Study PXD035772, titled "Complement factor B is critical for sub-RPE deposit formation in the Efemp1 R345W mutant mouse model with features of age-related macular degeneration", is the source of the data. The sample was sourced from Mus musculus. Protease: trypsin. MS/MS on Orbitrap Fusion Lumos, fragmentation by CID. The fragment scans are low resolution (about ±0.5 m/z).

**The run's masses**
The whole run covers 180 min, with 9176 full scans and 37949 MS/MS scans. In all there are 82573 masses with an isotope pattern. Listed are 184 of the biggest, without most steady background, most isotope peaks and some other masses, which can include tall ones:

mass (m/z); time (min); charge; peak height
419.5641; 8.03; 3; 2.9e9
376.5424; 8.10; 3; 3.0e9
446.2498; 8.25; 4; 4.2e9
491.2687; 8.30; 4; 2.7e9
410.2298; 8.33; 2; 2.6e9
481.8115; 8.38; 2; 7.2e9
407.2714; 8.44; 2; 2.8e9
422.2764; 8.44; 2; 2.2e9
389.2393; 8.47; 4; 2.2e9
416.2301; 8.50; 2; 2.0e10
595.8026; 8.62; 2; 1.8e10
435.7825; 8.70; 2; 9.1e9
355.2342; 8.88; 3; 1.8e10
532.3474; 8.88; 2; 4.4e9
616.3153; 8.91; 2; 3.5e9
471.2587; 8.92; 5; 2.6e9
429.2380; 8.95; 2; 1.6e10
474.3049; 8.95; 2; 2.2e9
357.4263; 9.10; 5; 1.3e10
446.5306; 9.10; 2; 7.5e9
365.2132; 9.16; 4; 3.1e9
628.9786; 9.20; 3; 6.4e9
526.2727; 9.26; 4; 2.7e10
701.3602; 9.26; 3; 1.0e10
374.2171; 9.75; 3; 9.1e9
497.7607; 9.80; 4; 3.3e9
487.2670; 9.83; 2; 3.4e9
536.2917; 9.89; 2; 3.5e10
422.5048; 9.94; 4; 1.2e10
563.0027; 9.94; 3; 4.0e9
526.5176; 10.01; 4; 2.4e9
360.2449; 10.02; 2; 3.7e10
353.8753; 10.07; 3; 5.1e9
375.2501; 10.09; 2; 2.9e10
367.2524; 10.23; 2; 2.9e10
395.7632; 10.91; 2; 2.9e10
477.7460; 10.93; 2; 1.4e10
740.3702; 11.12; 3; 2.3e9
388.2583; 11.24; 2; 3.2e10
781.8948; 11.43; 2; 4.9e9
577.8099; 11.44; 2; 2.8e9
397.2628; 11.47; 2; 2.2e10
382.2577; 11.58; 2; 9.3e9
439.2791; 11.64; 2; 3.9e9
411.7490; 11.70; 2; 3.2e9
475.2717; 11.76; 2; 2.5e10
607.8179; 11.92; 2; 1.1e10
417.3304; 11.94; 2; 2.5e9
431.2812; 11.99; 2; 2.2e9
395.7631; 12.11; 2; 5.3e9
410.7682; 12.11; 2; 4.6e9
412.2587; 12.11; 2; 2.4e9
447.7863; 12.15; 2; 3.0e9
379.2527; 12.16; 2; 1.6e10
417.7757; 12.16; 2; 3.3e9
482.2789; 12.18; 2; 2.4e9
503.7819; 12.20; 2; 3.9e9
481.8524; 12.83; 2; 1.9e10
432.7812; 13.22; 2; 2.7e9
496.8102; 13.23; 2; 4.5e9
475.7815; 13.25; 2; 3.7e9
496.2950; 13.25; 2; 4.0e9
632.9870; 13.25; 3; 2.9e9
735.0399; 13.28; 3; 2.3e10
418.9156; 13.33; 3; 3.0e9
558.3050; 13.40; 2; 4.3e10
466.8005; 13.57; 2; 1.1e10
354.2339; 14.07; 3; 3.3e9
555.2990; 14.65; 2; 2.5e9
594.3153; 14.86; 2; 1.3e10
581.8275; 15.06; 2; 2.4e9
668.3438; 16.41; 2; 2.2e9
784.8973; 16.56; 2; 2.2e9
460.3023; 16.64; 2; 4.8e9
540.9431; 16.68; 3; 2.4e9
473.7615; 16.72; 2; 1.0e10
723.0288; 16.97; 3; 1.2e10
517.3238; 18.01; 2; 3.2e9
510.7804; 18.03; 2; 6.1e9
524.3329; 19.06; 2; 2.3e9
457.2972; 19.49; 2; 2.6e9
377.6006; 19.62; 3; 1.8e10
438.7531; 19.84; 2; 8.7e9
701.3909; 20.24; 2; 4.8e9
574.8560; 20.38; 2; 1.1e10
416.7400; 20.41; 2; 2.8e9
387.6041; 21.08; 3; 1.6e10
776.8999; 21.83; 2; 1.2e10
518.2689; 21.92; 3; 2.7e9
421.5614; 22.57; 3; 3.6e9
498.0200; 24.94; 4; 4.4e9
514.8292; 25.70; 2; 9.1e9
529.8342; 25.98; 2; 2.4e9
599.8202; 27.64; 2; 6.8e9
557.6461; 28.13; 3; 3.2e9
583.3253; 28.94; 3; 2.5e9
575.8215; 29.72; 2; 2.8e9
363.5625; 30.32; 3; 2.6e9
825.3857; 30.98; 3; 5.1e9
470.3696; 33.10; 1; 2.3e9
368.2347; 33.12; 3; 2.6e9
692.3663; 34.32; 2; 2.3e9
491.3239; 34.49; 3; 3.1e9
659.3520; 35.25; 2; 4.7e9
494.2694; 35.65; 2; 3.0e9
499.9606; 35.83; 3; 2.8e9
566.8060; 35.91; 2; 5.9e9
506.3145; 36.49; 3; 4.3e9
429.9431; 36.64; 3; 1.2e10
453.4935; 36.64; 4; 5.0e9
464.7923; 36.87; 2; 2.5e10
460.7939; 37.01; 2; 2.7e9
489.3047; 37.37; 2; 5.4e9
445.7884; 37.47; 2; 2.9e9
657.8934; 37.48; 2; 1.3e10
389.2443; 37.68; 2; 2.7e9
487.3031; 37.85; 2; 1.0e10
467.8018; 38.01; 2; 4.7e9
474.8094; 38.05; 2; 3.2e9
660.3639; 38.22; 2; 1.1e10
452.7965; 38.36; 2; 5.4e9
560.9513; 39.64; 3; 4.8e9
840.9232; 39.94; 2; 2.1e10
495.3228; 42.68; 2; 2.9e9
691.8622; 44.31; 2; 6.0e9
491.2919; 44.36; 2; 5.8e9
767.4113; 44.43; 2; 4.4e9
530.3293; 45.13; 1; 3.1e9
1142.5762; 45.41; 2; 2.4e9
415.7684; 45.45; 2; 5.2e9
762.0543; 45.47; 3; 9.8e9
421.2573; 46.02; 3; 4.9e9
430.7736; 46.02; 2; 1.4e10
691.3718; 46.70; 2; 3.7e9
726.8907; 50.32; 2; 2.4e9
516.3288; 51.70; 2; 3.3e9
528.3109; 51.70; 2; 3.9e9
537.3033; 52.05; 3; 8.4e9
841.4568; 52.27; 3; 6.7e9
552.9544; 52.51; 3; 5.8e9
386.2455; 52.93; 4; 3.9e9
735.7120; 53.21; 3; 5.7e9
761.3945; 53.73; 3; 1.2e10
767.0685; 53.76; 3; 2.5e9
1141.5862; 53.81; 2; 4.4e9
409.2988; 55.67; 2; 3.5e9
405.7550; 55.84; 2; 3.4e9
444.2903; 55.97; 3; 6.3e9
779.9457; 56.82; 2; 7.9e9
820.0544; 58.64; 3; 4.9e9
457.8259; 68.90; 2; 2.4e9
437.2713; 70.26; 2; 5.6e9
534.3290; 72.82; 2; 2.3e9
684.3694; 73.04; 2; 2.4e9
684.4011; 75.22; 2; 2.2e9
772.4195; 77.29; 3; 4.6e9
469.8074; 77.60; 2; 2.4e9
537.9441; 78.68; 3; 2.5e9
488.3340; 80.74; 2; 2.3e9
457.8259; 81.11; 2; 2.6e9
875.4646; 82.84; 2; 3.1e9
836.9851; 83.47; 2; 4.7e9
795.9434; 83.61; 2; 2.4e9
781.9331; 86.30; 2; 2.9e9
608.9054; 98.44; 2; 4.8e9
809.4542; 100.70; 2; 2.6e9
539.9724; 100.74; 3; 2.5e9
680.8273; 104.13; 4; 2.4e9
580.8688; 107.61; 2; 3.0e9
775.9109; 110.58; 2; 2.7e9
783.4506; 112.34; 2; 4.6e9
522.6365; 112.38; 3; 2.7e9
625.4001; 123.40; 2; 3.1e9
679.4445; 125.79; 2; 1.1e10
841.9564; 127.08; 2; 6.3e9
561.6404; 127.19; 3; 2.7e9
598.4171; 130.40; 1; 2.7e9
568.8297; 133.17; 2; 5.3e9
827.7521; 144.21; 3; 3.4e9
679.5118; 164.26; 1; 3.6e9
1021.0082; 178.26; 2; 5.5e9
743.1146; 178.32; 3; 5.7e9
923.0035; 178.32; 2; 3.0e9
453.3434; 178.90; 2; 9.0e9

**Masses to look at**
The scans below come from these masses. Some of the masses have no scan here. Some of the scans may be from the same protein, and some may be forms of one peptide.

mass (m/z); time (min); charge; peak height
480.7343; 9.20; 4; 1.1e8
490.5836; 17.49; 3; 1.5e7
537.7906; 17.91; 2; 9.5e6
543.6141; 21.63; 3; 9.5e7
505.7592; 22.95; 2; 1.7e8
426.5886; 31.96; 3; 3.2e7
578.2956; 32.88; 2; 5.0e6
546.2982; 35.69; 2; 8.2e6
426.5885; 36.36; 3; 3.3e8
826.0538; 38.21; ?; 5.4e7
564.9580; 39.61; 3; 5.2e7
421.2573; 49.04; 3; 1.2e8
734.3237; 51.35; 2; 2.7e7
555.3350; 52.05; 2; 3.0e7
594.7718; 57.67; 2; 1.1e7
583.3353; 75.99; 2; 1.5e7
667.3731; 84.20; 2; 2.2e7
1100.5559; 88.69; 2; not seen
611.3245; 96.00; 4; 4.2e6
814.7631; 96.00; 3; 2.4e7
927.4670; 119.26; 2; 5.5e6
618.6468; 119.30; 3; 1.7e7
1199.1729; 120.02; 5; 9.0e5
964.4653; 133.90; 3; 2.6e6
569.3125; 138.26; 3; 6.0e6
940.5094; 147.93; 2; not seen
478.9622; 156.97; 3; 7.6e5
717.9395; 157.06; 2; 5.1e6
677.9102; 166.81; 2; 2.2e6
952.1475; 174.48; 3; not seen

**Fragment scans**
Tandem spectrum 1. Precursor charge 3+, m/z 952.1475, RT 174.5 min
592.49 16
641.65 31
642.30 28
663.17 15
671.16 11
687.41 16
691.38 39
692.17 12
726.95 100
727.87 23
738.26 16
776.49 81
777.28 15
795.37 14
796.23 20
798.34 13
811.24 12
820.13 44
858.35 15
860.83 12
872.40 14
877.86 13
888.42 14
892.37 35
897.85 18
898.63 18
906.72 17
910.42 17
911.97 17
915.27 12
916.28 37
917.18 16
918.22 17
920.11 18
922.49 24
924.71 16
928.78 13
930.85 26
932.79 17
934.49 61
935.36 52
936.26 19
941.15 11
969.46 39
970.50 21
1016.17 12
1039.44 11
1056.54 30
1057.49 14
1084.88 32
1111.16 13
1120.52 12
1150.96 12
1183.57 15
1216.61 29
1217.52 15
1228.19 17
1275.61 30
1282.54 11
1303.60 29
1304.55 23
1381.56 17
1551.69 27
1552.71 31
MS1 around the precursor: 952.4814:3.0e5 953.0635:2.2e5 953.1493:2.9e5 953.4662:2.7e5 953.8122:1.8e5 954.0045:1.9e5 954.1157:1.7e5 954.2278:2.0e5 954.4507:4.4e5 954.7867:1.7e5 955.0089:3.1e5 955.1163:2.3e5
Peak assignments: 687.41 -> y6, 872.40 -> y8 +NA, 969.46 -> y9 +P, 1056.54 -> y10 +S, 1216.61 -> y11 +C(+57.02), 1303.60 -> y12 +S, 1183.57 -> b8, 1282.54 -> b9 +V, 1381.56 -> b10 +V, 691.38 -> b10++, 726.95 -> b11++ +A, 1551.69 -> b12 +V, 776.49 -> b12++, 820.13 -> b13++ +S, 1084.88 -> b18++, 934.49 -> b15-H2O++, 1111.16 -> b19-H2O++, 1120.52 -> b19++ or y21-H2O++, 970.50 -> y9 isotope, 1057.49 -> y10 isotope, 1217.52 -> y11 isotope, 1304.55 -> y12 isotope, 1552.71 -> b12 isotope
Putative peptide: (+229.16)-GM(+15.99)YLTQEDVVAVSC(+57.02)SPNAANTILR (prob. 0.90)
Protein: REST corepressor 3 (Rcor3, Q6PGA0)

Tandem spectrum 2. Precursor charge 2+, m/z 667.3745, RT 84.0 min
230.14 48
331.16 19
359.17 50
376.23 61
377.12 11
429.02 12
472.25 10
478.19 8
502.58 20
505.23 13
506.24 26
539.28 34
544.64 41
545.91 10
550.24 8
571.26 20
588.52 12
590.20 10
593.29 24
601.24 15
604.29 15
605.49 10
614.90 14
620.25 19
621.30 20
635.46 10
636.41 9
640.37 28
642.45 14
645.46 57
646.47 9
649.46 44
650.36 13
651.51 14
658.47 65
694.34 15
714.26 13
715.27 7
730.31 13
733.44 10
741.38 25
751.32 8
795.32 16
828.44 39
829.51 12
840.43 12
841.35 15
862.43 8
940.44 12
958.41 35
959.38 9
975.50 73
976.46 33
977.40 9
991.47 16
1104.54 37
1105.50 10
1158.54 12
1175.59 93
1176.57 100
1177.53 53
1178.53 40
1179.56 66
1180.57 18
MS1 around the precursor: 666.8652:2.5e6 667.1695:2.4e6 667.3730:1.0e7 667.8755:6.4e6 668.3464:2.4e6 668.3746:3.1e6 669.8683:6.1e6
Peak assignments: 376.23 -> y1 +K(+229.16), 539.28 -> y2 +Y, 640.37 -> y3 +T, 741.38 -> y4 +T, 828.44 -> y5 +S, 975.50 -> y6 +F, 359.17 -> b1 +(+229.16)-E, 506.24 -> b2 +F, 593.29 -> b3 +S, 694.34 -> b4 +T, 795.32 -> b5 +T, 958.41 -> b6 +Y, 940.44 -> b6-H2O, 331.16 -> a1, 478.19 -> a2, 658.47 -> precursor-H2O++, 377.12 -> y1 isotope, 829.51 -> y5 isotope, 959.38 -> b6 isotope, 976.46 -> y6 isotope
Putative peptide: (+229.16)-EFSTTYK(+229.16) (prob. 0.99)
Protein: Spectrin alpha chain, erythrocytic 1 (Spta1, P08032)

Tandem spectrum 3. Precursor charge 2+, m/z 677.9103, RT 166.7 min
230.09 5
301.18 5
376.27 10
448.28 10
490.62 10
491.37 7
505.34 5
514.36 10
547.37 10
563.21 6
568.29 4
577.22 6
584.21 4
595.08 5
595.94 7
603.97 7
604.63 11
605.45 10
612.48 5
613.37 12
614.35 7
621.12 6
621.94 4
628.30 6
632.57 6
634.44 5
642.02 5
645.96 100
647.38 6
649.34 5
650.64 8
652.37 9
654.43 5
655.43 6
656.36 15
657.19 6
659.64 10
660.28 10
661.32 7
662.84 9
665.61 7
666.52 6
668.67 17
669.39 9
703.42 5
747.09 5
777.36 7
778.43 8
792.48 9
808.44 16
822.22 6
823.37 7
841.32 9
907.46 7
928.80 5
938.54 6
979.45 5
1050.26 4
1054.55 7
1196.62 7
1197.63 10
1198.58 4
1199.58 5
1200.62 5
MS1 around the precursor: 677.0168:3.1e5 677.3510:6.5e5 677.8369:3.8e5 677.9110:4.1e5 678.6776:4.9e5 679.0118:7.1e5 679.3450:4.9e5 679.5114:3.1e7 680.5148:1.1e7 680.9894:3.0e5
Peak assignments: 376.27 -> y1 +K(+229.16), 505.34 -> y2 +E, 652.37 -> y3 +F, 808.44 -> y5 +GV, 907.46 -> y6 +V, 1054.55 -> y7 +F, 301.18 -> b1 +(+229.16)-A, 448.28 -> b2 +F, 547.37 -> b3 +V, 703.42 -> b5 +GV, 979.45 -> b7 +FE, 634.44 -> y3-H2O, 668.67 -> precursor-H2O++
Putative peptide: (+229.16)-AFVGVFEK(+229.16) (prob. 0.99)
Protein: Neurobeachin-like protein 2 (Nbeal2, Q6ZQA0)

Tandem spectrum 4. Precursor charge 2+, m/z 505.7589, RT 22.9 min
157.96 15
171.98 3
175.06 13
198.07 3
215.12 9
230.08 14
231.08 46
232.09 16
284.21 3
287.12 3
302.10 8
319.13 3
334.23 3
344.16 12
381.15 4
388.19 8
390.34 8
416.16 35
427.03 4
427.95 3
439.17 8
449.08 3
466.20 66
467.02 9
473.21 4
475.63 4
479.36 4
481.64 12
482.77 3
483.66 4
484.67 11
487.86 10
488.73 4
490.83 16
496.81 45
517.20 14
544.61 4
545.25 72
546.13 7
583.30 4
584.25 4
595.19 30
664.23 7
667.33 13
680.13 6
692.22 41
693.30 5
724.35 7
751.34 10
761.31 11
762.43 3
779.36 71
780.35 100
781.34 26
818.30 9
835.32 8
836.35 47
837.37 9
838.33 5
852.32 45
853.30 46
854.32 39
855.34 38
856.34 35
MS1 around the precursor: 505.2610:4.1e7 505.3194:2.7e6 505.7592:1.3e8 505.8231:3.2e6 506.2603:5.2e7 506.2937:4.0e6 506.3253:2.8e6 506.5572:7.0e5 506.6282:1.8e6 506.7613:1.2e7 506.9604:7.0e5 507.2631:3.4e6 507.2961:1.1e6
Peak assignments: 175.06 -> y1 +R, 232.09 -> y2 +G, 319.13 -> y3 +S, 466.20 -> y4 +F, 595.19 -> y5 +E, 724.35 -> y6 +E, 287.12 -> b1 +(+229.16)-G, 416.16 -> b2 +E, 545.25 -> b3 +E, 692.22 -> b4 +F, 779.36 -> b5 +S, 836.35 -> b6 +G, 157.96 -> y1-NH3, 215.12 -> y2-NH3, 302.10 -> y3-NH3, 449.08 -> y4-NH3, 761.31 -> b5-H2O, 818.30 -> b6-H2O, 388.19 -> a2, 517.20 -> a3, 751.34 -> a5, 496.81 -> precursor-H2O++, 467.02 -> y4 isotope, 546.13 -> b3 isotope, 693.30 -> b4 isotope, 762.43 -> b5-H2O isotope, 837.37 -> b6 isotope
Putative peptide: (+229.16)-GEEFSGR (prob. 0.99)
Protein: Cytochrome P450 2F2 (Cyp2f2, P33267) (or a close relative)

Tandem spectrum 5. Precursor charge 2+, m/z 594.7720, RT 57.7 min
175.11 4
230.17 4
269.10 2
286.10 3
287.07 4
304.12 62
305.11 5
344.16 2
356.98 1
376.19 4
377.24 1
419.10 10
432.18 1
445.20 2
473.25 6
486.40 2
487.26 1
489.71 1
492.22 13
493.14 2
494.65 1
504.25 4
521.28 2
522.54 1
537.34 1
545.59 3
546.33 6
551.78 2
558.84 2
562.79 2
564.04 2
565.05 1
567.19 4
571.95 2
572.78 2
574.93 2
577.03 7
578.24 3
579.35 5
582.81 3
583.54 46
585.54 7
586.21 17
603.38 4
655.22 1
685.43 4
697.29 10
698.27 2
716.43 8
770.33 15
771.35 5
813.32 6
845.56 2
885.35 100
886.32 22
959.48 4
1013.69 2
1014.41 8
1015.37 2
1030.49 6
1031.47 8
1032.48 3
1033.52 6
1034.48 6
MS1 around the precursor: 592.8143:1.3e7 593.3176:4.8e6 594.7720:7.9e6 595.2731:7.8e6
Peak assignments: 175.11 -> y1 +R, 304.12 -> y2 +E, 419.10 -> y3 +D, 697.29 -> y5 +YD, 492.22 -> b2 +(+229.16)-FD, 770.33 -> b4 +YD, 885.35 -> b5 +D, 1014.41 -> b6 +E, 286.10 -> y2-H2O, 287.07 -> y2-NH3, 493.14 -> b2 isotope, 698.27 -> y5 isotope, 771.35 -> b4 isotope, 886.32 -> b5 isotope, 1015.37 -> b6 isotope
Putative peptide: (+229.16)-FDYDDER (prob. 0.98)
Protein: Cytochrome P450 2F2 (Cyp2f2, P33267)

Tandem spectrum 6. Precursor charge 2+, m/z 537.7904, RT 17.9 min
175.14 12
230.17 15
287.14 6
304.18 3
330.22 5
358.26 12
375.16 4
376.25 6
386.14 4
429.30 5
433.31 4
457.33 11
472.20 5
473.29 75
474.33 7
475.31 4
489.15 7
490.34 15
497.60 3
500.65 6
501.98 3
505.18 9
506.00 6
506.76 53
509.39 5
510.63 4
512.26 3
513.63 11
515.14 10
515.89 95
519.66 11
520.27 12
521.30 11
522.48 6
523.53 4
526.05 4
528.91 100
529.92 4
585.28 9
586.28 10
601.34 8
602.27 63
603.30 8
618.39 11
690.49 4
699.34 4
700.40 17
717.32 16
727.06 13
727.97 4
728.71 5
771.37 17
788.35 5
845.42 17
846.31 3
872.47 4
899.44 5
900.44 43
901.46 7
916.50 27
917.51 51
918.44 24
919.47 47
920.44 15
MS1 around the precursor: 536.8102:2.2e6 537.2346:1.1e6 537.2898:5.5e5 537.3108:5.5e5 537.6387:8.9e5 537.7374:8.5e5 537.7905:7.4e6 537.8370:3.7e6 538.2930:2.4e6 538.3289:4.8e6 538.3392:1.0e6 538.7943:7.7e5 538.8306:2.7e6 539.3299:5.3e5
Peak assignments: 175.14 -> y1 +R, 304.18 -> y2 +E, 375.16 -> y3 +A, 489.15 -> y4 +N, 602.27 -> y5 +L, 717.32 -> y6 +D, 358.26 -> b1 +(+229.16)-Q, 473.29 -> b2 +D, 586.28 -> b3 +L, 700.40 -> b4 +N, 771.37 -> b5 +A, 900.44 -> b6 +E, 287.14 -> y2-NH3, 472.20 -> y4-NH3, 585.28 -> y5-NH3, 699.34 -> y6-H2O, 330.22 -> a1, 872.47 -> a6, 528.91 -> precursor-H2O++, 474.33 -> b2 isotope, 603.30 -> y5 isotope, 901.46 -> b6 isotope
Putative peptide: (+229.16)-QDLNAER (prob. 0.99)
Protein: Protein WWC2 (Wwc2, Q6NXJ0)

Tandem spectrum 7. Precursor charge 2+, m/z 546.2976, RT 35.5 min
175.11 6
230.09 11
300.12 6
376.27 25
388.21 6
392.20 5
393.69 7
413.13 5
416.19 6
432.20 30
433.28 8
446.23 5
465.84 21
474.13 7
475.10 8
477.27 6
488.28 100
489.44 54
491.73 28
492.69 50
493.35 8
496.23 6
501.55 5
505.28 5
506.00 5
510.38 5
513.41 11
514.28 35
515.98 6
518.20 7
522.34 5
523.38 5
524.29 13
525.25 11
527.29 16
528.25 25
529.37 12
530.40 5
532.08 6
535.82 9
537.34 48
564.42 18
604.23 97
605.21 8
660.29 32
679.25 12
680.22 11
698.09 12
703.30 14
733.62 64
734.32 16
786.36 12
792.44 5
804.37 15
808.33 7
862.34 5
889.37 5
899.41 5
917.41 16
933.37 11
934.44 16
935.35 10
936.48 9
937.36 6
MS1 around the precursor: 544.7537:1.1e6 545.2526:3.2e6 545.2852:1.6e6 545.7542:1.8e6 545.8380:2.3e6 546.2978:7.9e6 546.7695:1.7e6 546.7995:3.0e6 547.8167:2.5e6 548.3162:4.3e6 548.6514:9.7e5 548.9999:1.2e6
Peak assignments: 175.11 -> y1 +R, 488.28 -> y4 +VTL, 660.29 -> y6 +GD, 388.21 -> y7++ +D, 432.20 -> b2 +(+229.16)-SD, 604.23 -> b4 +GD, 703.30 -> b5 +V, 804.37 -> b6 +T, 917.41 -> b7 +L, 786.36 -> b6-H2O, 899.41 -> b7-H2O, 537.34 -> precursor-H2O++, 433.28 -> b2 isotope, 605.21 -> b4 isotope
Putative peptide: (+229.16)-SDGDVTLR (prob. 0.99)
Protein: a variant or close relative of H-2 class I histocompatibility antigen, Q10 alpha chain (H2-Q10, P01898)

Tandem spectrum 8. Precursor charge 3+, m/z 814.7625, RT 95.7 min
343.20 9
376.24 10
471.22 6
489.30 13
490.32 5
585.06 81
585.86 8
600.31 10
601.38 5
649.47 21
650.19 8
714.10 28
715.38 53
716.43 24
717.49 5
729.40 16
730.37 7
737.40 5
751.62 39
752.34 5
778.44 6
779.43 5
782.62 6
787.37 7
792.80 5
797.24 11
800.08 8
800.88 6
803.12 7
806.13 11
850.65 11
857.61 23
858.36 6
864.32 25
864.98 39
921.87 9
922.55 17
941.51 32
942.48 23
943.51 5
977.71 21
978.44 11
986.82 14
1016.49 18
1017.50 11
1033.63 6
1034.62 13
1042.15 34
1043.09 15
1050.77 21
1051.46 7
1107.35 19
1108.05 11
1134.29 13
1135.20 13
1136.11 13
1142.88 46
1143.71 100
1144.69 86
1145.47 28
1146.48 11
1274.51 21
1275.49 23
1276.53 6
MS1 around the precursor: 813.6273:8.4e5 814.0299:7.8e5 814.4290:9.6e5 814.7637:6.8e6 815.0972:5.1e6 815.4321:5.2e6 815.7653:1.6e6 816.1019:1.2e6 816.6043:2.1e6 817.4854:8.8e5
Peak assignments: 376.24 -> y1 +K(+229.16), 489.30 -> y2 +L, 715.38 -> y4 +PE, 941.51 -> y6 +PE, 585.06 -> y8++ +AR, 649.47 -> y9++ +E, 714.10 -> y10++ +E, 778.44 -> y11++ +E, 857.61 -> y13++ +TG, 921.87 -> y14++ +E, 986.82 -> y15++ +E, 1050.77 -> y16++ +Q, 343.20 -> b1 +(+229.16)-L, 600.31 -> b3 +QE, 729.40 -> b4 +E, 1016.49 -> b7 +TGE, 1274.51 -> b9 +EE, 751.62 -> b11++ +AR, 800.08 -> b12++ +P, 864.32 -> b13++ +E, 977.71 -> b15++ or y15-H2O++, 490.32 -> y2 isotope, 716.43 -> y4 isotope, 730.37 -> b4 isotope, 942.48 -> y6 isotope, 1017.50 -> b7 isotope
Putative peptide: (+229.16)-LQEETGEEEARPEPELK(+229.16) (prob. 0.99)
Protein: Chloride intracellular channel protein 6 (Clic6, Q8BHB9)

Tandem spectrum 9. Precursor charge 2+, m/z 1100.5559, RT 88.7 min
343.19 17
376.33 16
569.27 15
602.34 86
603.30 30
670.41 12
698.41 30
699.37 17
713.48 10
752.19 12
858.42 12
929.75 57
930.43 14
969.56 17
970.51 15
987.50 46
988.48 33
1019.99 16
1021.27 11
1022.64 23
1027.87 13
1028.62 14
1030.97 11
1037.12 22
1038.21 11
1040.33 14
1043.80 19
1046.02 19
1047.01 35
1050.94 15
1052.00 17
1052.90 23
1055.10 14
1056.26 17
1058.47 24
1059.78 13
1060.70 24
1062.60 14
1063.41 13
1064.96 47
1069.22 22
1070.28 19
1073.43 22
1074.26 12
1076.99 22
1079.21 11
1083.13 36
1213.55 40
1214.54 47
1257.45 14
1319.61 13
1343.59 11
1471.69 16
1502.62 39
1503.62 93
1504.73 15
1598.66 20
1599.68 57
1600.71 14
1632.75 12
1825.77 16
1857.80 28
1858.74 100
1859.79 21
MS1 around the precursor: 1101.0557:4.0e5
Peak assignments: 376.33 -> y1 +K(+229.16), 602.34 -> y3 +PE, 858.42 -> y5 +QQ, 987.50 -> y6 +E, 1502.62 -> y11, 1857.80 -> y14 +PEE, 929.75 -> y14++, 343.19 -> b1 +(+229.16)-L, 569.27 -> b3 +PE, 698.41 -> b4 +E, 969.56 -> b7 +PSS, 1213.55 -> b9 +ED, 1598.66 -> b12 +EQQ, 1214.54 -> y8-NH3, 670.41 -> a4, 603.30 -> y3 isotope, 699.37 -> b4 isotope, 988.48 -> y6 isotope
Putative peptide: (+229.16)-LPEEPSSEDEQQPEK(+229.16) (prob. 0.99)
Protein: Intersectin-1 (Itsn1, Q9Z0R4)

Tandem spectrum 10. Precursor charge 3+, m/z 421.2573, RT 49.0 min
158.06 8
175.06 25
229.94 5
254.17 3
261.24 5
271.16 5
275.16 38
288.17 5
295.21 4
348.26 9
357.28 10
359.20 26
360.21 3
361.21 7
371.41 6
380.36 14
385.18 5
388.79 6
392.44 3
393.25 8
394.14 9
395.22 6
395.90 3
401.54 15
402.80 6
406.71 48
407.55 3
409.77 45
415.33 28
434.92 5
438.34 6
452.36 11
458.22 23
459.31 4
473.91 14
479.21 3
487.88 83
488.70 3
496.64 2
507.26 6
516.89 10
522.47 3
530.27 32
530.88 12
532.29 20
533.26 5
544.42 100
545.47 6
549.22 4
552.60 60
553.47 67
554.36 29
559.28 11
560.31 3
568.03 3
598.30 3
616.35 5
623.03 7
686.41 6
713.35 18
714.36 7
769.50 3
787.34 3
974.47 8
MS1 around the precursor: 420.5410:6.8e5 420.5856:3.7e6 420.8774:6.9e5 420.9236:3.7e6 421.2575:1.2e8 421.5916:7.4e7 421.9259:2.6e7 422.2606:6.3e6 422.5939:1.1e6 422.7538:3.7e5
Peak assignments: 175.06 -> y1 +R, 288.17 -> y2 +L, 359.20 -> y3 +A, 458.22 -> y4 +V, 559.28 -> y5 +T, 616.35 -> y6 +G, 713.35 -> y7 +P, 357.28 -> y7++, 393.25 -> b1 +(+229.16)-Y, 549.22 -> b2 +R, 275.16 -> b2++, 402.80 -> b5++ +PGT, 452.36 -> b6++ +V, 974.47 -> b7 +A, 487.88 -> b7++, 544.42 -> b8++ +L, 158.06 -> y1-NH3, 598.30 -> y6-H2O, 348.26 -> y7-H2O++, 532.29 -> b2-NH3, 787.34 -> b5-NH3, 394.14 -> b5-NH3++ or b5-H2O++, 415.33 -> precursor-H2O+++, 360.21 -> y3 isotope, 459.31 -> y4 isotope, 533.26 -> b2-NH3 isotope, 560.31 -> y5 isotope, 714.36 -> y7 isotope
Putative peptide: (+229.16)-YRPGTVALR (prob. 0.99)
Protein: Histone H3.3 (H3-3a, P84244) (or a close relative)

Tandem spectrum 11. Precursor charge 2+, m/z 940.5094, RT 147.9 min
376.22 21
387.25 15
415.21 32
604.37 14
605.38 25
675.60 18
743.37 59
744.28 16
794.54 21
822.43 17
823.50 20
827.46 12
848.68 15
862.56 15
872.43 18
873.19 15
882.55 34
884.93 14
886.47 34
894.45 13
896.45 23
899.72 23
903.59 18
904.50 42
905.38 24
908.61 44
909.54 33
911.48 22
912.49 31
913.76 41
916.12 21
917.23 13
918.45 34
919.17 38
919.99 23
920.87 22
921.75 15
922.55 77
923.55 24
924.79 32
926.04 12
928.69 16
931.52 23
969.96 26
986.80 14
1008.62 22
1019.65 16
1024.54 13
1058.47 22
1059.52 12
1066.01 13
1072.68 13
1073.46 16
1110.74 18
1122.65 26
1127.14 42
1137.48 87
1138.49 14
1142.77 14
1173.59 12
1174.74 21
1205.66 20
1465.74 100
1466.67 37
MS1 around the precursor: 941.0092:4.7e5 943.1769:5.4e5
Peak assignments: 743.37 -> y7, 872.43 -> y8 +E, 1058.47 -> y10 +SV, 1205.66 -> y11 +F, 1465.74 -> y13 +PY, 415.21 -> b2 +(+229.16)-GQ, 822.43 -> b5 +PYF, 1008.62 -> b7 +SV, 1137.48 -> b8 +E, 387.25 -> y3 or a2, 931.52 -> precursor-H2O++, 744.28 -> y7 isotope, 1059.52 -> y10 isotope, 1138.49 -> b8 isotope, 1466.67 -> y13 isotope
Putative peptide: (+229.16)-GQPYFSVEPTTGVIR (prob. 0.99)
Protein: Cadherin 19, type 2 (Cdh19, E9Q3A7)

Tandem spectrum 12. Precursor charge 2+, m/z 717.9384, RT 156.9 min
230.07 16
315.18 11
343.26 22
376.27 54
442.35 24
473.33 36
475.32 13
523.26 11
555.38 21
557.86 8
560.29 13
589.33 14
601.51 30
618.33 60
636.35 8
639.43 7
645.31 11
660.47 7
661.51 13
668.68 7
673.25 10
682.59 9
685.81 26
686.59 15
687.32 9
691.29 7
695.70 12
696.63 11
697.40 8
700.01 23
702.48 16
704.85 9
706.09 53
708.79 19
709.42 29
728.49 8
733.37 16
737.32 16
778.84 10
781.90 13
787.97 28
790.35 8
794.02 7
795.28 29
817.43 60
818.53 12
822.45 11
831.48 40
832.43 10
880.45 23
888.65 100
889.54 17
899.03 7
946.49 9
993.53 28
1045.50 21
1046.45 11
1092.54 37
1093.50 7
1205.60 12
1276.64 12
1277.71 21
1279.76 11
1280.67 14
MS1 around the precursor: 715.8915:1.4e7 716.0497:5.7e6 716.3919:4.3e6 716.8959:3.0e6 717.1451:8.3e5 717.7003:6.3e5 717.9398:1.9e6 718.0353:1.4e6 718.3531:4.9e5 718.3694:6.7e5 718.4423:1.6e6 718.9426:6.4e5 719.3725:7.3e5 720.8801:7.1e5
Peak assignments: 376.27 -> y1 +K(+229.16), 618.33 -> y3 +NQ, 733.37 -> y4 +D, 880.45 -> y5 +F, 993.53 -> y6 +L, 1092.54 -> y7 +V, 343.26 -> b1 +(+229.16)-I, 442.35 -> b2 +V, 555.38 -> b3 +L, 702.48 -> b4 +F, 817.43 -> b5 +D, 315.18 -> a1, 708.79 -> precursor-H2O++, 818.53 -> b5 isotope, 1093.50 -> y7 isotope
Putative peptide: (+229.16)-IVLFDNQK(+229.16) (prob. 0.95)
Protein: Collagen alpha-1(XXVIII) chain (Col28a1, Q2UY11)

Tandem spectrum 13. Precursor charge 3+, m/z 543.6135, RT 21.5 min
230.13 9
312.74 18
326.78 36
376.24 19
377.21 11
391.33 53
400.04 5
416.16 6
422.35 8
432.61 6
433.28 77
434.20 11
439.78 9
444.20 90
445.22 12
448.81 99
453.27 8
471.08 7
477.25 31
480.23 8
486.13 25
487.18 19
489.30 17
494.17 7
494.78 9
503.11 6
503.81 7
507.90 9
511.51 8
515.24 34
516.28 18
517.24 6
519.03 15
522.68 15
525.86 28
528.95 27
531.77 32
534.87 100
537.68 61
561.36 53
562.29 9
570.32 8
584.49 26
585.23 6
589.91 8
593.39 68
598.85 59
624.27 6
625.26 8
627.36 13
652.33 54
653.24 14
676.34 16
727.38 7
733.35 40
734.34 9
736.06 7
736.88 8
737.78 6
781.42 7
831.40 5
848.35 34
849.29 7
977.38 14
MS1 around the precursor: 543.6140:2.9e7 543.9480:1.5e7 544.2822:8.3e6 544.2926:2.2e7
Peak assignments: 376.24 -> y1 +K(+229.16), 433.28 -> y2 +G, 561.36 -> y3 +Q, 676.34 -> y4 +D, 733.35 -> y5 +G, 848.35 -> y6 +N(+0.98), 977.38 -> y7 +E, 489.30 -> y7++, 593.39 -> y9++ +AH, 444.20 -> b2 +(+229.16)-VD, 515.24 -> b3 +A, 652.33 -> b4 +H, 326.78 -> b4++, 781.42 -> b5 +E, 391.33 -> b5++, 448.81 -> b6++ +N(+0.98), 477.25 -> b7++ +G, 534.87 -> b8++ +D, 598.85 -> b9++ +Q, 627.36 -> b10++ +G, 831.40 -> y6-NH3, 480.23 -> y7-H2O++, 439.78 -> b6-H2O++, 525.86 -> b8-H2O++, 589.91 -> b9-H2O++, 537.68 -> precursor-H2O+++, 434.20 -> y2 isotope, 445.22 -> b2 isotope, 562.29 -> y3 isotope, 653.24 -> b4 isotope, 734.34 -> y5 isotope, 849.29 -> y6 isotope
Putative peptide: (+229.16)-VDAHEN(+0.98)GDQGK(+229.16) (prob. 0.99)
Protein: Chloride intracellular channel protein 6 (Clic6, Q8BHB9)

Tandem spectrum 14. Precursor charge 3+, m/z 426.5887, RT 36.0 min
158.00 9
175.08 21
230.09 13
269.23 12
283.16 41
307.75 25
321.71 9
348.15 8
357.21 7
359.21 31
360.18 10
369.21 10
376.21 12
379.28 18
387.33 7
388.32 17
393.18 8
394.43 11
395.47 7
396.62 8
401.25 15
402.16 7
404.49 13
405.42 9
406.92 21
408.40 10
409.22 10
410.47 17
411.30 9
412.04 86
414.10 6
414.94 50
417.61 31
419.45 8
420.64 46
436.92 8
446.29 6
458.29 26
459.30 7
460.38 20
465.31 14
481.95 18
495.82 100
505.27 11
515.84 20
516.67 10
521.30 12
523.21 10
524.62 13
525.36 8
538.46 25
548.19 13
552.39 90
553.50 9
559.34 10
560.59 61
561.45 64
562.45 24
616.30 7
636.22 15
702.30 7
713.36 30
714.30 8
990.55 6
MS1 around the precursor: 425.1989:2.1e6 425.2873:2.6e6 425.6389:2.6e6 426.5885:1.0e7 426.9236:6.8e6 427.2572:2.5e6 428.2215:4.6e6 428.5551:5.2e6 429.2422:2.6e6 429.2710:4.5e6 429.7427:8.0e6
Peak assignments: no ion series assigned
Putative peptide: unknown

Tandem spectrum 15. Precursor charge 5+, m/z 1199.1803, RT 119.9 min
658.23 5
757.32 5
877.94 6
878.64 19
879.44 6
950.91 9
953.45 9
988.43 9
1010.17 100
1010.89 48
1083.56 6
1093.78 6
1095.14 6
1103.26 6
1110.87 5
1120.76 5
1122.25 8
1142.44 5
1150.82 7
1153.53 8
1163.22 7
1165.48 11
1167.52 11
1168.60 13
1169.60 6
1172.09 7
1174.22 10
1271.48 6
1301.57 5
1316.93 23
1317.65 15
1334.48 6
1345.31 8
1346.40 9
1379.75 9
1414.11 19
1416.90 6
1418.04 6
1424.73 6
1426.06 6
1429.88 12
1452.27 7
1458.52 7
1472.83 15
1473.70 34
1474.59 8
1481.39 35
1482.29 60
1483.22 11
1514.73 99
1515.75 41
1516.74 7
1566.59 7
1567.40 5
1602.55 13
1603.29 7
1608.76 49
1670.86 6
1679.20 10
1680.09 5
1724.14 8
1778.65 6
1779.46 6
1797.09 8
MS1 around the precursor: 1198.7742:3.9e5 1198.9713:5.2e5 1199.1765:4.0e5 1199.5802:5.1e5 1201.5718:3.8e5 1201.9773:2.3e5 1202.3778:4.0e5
Peak assignments: no ion series assigned
Putative peptide: none found

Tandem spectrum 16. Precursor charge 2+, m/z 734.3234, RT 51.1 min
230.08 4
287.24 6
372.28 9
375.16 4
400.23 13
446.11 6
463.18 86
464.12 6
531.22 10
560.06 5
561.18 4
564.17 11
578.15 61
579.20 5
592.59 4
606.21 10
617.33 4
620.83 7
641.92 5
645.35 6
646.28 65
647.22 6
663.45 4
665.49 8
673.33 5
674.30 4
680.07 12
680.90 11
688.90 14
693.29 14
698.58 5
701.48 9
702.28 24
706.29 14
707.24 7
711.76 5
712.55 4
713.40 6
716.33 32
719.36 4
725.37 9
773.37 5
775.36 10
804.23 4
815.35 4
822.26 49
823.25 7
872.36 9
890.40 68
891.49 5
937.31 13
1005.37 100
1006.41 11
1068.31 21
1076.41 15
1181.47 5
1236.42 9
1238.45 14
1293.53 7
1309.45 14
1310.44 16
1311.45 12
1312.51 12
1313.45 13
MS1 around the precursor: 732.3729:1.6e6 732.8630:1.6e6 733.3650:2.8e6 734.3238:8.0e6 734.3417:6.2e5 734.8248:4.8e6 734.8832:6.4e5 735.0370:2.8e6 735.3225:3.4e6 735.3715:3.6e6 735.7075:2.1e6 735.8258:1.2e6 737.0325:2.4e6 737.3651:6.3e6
Peak assignments: 463.18 -> y4, 578.15 -> y5 +D, 693.29 -> y6 +D, 822.26 -> y7 +E, 937.31 -> y8 +D, 1068.31 -> y9 +M, 1181.47 -> y10 +I, 287.24 -> b1 +(+229.16)-G, 400.23 -> b2 +I, 531.22 -> b3 +M, 646.28 -> b4 +D, 775.36 -> b5 +E, 890.40 -> b6 +D, 1005.37 -> b7 +D, 1076.41 -> b8 +A, 1236.42 -> b9 +C(+57.02), 1293.53 -> b10 +G, 375.16 -> y3-NH3, 446.11 -> y4-NH3, 804.23 -> y7-H2O, 872.36 -> b6-H2O, 372.28 -> a2, 725.37 -> precursor-H2O++, 464.12 -> y4 isotope, 579.20 -> y5 isotope, 647.22 -> b4 isotope, 823.25 -> y7 isotope, 891.49 -> b6 isotope, 1006.41 -> b7 isotope
Putative peptide: (+229.16)-GIMDEDDAC(+57.02)GR (prob. 0.99)
Protein: Junction plakoglobin (Jup, Q02257)

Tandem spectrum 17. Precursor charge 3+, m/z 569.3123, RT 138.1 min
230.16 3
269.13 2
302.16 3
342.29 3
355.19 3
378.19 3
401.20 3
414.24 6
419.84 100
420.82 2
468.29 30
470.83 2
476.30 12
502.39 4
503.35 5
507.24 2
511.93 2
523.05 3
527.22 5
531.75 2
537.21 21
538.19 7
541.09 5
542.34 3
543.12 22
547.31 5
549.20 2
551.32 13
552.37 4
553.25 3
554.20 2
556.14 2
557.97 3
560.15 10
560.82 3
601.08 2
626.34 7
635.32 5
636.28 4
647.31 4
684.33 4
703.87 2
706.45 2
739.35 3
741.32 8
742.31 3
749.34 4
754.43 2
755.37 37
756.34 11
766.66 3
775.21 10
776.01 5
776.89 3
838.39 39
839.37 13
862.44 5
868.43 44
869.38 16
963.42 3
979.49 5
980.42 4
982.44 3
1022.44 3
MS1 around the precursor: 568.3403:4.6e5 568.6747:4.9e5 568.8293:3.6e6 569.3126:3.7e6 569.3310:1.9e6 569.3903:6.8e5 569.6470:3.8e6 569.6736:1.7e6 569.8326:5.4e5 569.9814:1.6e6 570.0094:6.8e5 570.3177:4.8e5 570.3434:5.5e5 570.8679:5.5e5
Peak assignments: 537.21 -> y4, 684.33 -> y5 +F, 741.32 -> y6 +G, 838.39 -> y7 +P, 419.84 -> y7++, 476.30 -> y8++ +L, 414.24 -> b2 +(+229.16)-LA, 626.34 -> b4 +PD, 755.37 -> b5 +E, 868.43 -> b6 +L, 1022.44 -> b8 +PG, 538.19 -> y4 isotope, 742.31 -> y6 isotope, 756.34 -> b5 isotope, 839.37 -> y7 isotope, 869.38 -> b6 isotope
Putative peptide: (+229.16)-LAPDELPGFPQHR (prob. 0.99)
Protein: Spectrin alpha chain, erythrocytic 1 (Spta1, P08032)

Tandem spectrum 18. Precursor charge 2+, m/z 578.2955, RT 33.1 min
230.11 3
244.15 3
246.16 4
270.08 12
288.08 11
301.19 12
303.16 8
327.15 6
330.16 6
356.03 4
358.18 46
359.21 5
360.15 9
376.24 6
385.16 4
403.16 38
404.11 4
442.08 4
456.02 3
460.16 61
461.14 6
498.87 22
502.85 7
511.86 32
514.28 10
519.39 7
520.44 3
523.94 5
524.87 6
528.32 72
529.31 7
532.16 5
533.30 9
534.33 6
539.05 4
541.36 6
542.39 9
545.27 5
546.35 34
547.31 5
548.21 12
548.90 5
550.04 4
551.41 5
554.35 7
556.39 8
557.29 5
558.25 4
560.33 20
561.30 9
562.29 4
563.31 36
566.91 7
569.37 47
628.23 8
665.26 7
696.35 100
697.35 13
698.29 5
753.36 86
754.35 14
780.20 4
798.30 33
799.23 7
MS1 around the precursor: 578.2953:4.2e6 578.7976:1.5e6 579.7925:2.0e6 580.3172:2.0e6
Peak assignments: 288.08 -> y2 +LR, 403.16 -> y3 +D, 460.16 -> y4 +G, 533.30 -> b3 +(+229.16)-SSE, 696.35 -> b4 +Y, 753.36 -> b5 +G, 270.08 -> y2-H2O, 385.16 -> y3-H2O, 303.16 -> y5-H2O++, 376.24 -> a2, 569.37 -> precursor-H2O++, 461.14 -> y4 isotope, 697.35 -> b4 isotope, 754.35 -> b5 isotope
Putative peptide: (+229.16)-SSEYGDLR (prob. 0.80)
Protein: Serine/threonine-protein kinase PAK 5 (Pak5, Q8C015), if the peptide is right

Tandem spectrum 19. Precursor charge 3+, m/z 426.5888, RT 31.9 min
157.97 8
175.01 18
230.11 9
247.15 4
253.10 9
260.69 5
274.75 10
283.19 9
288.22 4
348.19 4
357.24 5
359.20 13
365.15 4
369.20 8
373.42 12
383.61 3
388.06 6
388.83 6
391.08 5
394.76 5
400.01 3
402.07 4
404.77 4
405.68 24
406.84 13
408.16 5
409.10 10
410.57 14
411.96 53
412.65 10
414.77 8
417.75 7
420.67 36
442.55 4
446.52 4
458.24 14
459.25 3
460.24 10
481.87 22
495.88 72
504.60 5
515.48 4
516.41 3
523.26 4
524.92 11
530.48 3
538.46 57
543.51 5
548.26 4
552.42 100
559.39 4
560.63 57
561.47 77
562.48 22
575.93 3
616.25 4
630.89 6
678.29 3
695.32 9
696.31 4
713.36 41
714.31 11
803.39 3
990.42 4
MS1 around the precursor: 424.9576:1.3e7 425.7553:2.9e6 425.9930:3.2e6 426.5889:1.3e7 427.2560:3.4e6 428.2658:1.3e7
Peak assignments: no ion series assigned
Putative peptide: unidentified

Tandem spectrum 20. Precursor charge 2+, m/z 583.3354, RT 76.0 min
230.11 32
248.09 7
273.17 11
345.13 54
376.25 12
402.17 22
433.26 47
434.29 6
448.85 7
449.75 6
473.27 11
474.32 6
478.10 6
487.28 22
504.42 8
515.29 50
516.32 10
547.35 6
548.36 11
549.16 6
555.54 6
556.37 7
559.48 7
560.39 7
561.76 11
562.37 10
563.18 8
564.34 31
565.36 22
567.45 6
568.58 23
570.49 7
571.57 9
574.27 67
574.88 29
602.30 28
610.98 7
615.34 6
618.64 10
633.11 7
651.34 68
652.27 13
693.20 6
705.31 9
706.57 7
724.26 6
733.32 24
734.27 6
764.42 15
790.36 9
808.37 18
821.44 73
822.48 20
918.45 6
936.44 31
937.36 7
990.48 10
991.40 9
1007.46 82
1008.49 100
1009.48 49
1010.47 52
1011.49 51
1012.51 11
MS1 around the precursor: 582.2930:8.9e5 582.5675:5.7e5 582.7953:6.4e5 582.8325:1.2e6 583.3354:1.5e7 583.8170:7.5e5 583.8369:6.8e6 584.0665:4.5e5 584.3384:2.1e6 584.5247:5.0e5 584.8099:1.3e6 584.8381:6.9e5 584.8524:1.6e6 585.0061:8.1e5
Peak assignments: 376.25 -> y1 +K(+229.16), 433.26 -> y2 +G, 564.34 -> y3 +M, 651.34 -> y4 +S, 764.42 -> y5 +L, 821.44 -> y6 +G, 345.13 -> b1 +(+229.16)-D, 402.17 -> b2 +G, 515.29 -> b3 +L, 602.30 -> b4 +S, 733.32 -> b5 +M, 790.36 -> b6 +G, 547.35 -> y3-NH3, 487.28 -> a3, 705.31 -> a5, 574.27 -> precursor-H2O++, 434.29 -> y2 isotope, 516.32 -> b3 isotope, 652.27 -> y4 isotope, 734.27 -> b5 isotope, 822.48 -> y6 isotope
Putative peptide: (+229.16)-DGLSMGK(+229.16) (prob. 0.99)
Protein: Collagen alpha-1(VIII) chain (Col8a1, Q00780)

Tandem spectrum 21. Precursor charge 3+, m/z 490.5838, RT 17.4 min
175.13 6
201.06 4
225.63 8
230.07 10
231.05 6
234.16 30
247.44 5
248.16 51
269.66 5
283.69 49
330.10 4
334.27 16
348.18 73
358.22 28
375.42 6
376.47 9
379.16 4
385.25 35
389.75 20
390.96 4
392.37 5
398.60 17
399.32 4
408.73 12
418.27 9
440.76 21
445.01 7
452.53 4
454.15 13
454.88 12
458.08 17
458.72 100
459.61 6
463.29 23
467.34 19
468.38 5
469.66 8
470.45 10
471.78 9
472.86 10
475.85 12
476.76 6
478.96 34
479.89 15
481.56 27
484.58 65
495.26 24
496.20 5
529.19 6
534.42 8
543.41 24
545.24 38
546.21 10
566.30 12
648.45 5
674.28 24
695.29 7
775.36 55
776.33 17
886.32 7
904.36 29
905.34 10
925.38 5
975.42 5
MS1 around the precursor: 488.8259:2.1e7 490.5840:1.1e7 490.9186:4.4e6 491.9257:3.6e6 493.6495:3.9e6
Peak assignments: 175.13 -> y1 +R, 385.25 -> y3 +PL, 545.24 -> y4 +C(+57.02), 674.28 -> y5 +E, 775.36 -> y6 +T, 904.36 -> y7 +E, 975.42 -> y8 +A, 358.22 -> b1 +(+229.16)-Q, 495.26 -> b2 +H, 248.16 -> b2++, 566.30 -> b3 +A, 283.69 -> b3++, 695.29 -> b4 +E, 348.18 -> b4++, 398.60 -> b5++ +T, 925.38 -> b6 +E, 463.29 -> b6++, 543.41 -> b7++ +C(+57.02), 648.45 -> b9++ +PL, 379.16 -> y6-H2O++, 389.75 -> b5-H2O++, 467.34 -> a2, 484.58 -> precursor-H2O+++, 496.20 -> b2 isotope, 546.21 -> y4 isotope, 776.33 -> y6 isotope, 905.34 -> y7 isotope
Putative peptide: (+229.16)-QHAETEC(+57.02)PLR (prob. 0.99)
Protein: TRAF-type zinc finger domain-containing protein 1 (Trafd1, Q3UDK1)

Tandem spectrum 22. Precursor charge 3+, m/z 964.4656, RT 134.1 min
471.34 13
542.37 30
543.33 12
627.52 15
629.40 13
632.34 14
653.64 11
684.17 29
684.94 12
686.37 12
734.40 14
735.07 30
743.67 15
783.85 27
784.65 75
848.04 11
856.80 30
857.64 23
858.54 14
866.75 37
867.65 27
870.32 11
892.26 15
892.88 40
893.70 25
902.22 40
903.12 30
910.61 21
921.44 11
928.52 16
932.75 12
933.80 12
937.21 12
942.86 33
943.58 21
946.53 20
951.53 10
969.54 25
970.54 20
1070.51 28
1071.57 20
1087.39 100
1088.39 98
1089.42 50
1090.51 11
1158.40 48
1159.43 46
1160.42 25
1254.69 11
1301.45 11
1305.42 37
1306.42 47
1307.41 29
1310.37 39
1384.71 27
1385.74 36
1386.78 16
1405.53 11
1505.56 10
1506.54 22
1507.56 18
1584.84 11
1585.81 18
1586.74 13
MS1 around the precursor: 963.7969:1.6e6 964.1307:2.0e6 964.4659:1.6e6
Peak assignments: 471.34 -> b2 +(+229.16)-QI, 542.37 -> b3 +A, 629.40 -> b4 +S, 686.37 -> b5 +G, 870.32 -> b7 +PS, 969.54 -> b8 +V, 1070.51 -> b9 +T, 1384.71 -> b13, 743.67 -> b14++ +T, 1584.84 -> b15 +V, 866.75 -> b16++ +M(+15.99), 902.22 -> b17++ +A, 1310.37 -> b25++, 951.53 -> b8-H2O, 1254.69 -> b12-NH3, 734.40 -> b14-H2O++, 892.88 -> b17-H2O++, 543.33 -> b3 isotope, 1071.57 -> b9 isotope
Putative peptide: (+229.16)-QIASGPSVTGGSITVM(+15.99)APDSCSPCQPR (prob. 0.80); alternatively (+229.16)-QIASGPSVTGGSITVMAPDSCSP(+15.99)CQPR (prob. 0.05)
The doubt is over which residue is modified.
Protein: Keratin, type II cuticular 87 (Krt87, Q6IMF0) (or a close relative)

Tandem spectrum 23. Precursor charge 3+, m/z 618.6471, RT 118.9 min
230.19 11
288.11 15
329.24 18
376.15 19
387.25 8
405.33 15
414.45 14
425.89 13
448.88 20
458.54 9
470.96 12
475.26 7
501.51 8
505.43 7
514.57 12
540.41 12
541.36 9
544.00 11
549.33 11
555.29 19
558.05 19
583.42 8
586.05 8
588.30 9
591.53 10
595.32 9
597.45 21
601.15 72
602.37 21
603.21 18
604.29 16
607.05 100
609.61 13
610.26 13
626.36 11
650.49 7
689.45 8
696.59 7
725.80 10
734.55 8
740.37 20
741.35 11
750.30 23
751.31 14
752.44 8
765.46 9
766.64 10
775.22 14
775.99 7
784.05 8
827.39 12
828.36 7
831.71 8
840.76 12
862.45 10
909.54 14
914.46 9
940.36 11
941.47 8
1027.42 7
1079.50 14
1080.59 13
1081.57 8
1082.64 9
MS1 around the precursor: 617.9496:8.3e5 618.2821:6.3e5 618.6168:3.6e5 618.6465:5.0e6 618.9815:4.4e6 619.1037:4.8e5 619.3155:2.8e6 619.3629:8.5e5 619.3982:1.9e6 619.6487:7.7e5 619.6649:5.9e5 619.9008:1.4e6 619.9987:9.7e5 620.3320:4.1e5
Peak assignments: 288.11 -> y2 +IR, 387.25 -> y3 +V, 750.30 -> y6 +M(+15.99)DT, 940.36 -> y7 +W(+3.99), 470.96 -> y7++, 1027.42 -> y8 +S, 650.49 -> y11++ +ANS, 329.24 -> b1 +(+229.16)-V, 555.29 -> b3 +PE, 740.37 -> b5 +AN, 827.39 -> b6 +S, 914.46 -> b7 +S, 734.55 -> b11++, 784.05 -> b12++ +V, 626.36 -> b4 or b9++, 741.35 -> b5 isotope, 751.31 -> y6 isotope, 828.36 -> b6 isotope, 941.47 -> y7 isotope
Putative peptide: (+229.16)-VPEANSSW(+3.99)M(+15.99)DTVIR (prob. 0.90)
Protein: Dihydrolipoyllysine-residue acetyltransferase component of pyruvate dehydrogenase complex, mitochondrial (Dlat, Q8BMF4)

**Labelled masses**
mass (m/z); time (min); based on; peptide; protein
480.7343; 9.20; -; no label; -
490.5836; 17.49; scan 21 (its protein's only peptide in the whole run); (+229.16)-QHAETEC(+57.02)PLR; Trafd1 (rests on one peptide)
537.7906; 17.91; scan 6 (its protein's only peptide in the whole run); (+229.16)-QDLNAER; Wwc2 (rests on one peptide)
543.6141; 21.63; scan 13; (+229.16)-VDAHEN(+0.98)GDQGK(+229.16); Clic6
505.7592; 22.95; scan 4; (+229.16)-GEEFSGR; Cyp2f2 (or a close relative)
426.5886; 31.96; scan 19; no label; -
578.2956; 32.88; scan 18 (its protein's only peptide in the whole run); (+229.16)-SSEYGDLR (uncertain); Pak5, if the peptide is right (rests on one peptide)
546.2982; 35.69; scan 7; (+229.16)-SDGDVTLR; a variant or close relative of H2-Q10
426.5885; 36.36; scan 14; no label; -
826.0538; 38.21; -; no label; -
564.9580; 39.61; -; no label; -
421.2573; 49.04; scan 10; (+229.16)-YRPGTVALR; H3-3a (or a close relative)
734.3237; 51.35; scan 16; (+229.16)-GIMDEDDAC(+57.02)GR; Jup
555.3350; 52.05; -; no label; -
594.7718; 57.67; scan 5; (+229.16)-FDYDDER; Cyp2f2
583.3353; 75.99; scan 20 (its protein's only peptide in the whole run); (+229.16)-DGLSMGK(+229.16); Col8a1 (rests on one peptide)
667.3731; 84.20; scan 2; (+229.16)-EFSTTYK(+229.16); Spta1
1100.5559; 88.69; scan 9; (+229.16)-LPEEPSSEDEQQPEK(+229.16); Itsn1
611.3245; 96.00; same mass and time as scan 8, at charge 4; (+229.16)-LQEETGEEEARPEPELK(+229.16); Clic6
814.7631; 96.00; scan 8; (+229.16)-LQEETGEEEARPEPELK(+229.16); Clic6
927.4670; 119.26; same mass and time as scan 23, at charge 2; (+229.16)-VPEANSSW(+3.99)M(+15.99)DTVIR; Dlat
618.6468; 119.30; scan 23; (+229.16)-VPEANSSW(+3.99)M(+15.99)DTVIR; Dlat
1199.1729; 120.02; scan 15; no label; -
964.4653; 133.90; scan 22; (+229.16)-QIASGPSVTGGSITVM(+15.99)APDSCSPCQPR (site uncertain); Krt87 (or a close relative)
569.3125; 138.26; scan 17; (+229.16)-LAPDELPGFPQHR; Spta1
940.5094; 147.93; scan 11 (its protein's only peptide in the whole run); (+229.16)-GQPYFSVEPTTGVIR; Cdh19 (rests on one peptide)
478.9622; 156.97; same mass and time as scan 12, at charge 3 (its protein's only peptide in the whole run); (+229.16)-IVLFDNQK(+229.16); Col28a1 (rests on one peptide)
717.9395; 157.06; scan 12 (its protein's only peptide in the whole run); (+229.16)-IVLFDNQK(+229.16); Col28a1 (rests on one peptide)
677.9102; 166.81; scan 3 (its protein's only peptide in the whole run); (+229.16)-AFVGVFEK(+229.16); Nbeal2 (rests on one peptide)
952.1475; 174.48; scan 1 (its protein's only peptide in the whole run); (+229.16)-GM(+15.99)YLTQEDVVAVSC(+57.02)SPNAANTILR; Rcor3 (rests on one peptide)

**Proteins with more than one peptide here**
- Scans 2 and 17: 2 peptides of Spectrin alpha chain, erythrocytic 1 (Spta1, P08032). These scans cover residues 1032-1044 and 2271-2277 of its 2415 residues.
- Scans 4 and 5: 2 peptides of Cytochrome P450 2F2 (Cyp2f2, P33267). These scans cover residues 92-98 and 188-194 of its 491 residues. 1 of the peptides could also come from a close relative.
- Scans 8 and 13: 2 peptides of Chloride intracellular channel protein 6 (Clic6, Q8BHB9). These scans cover residues 262-289 of its 596 residues.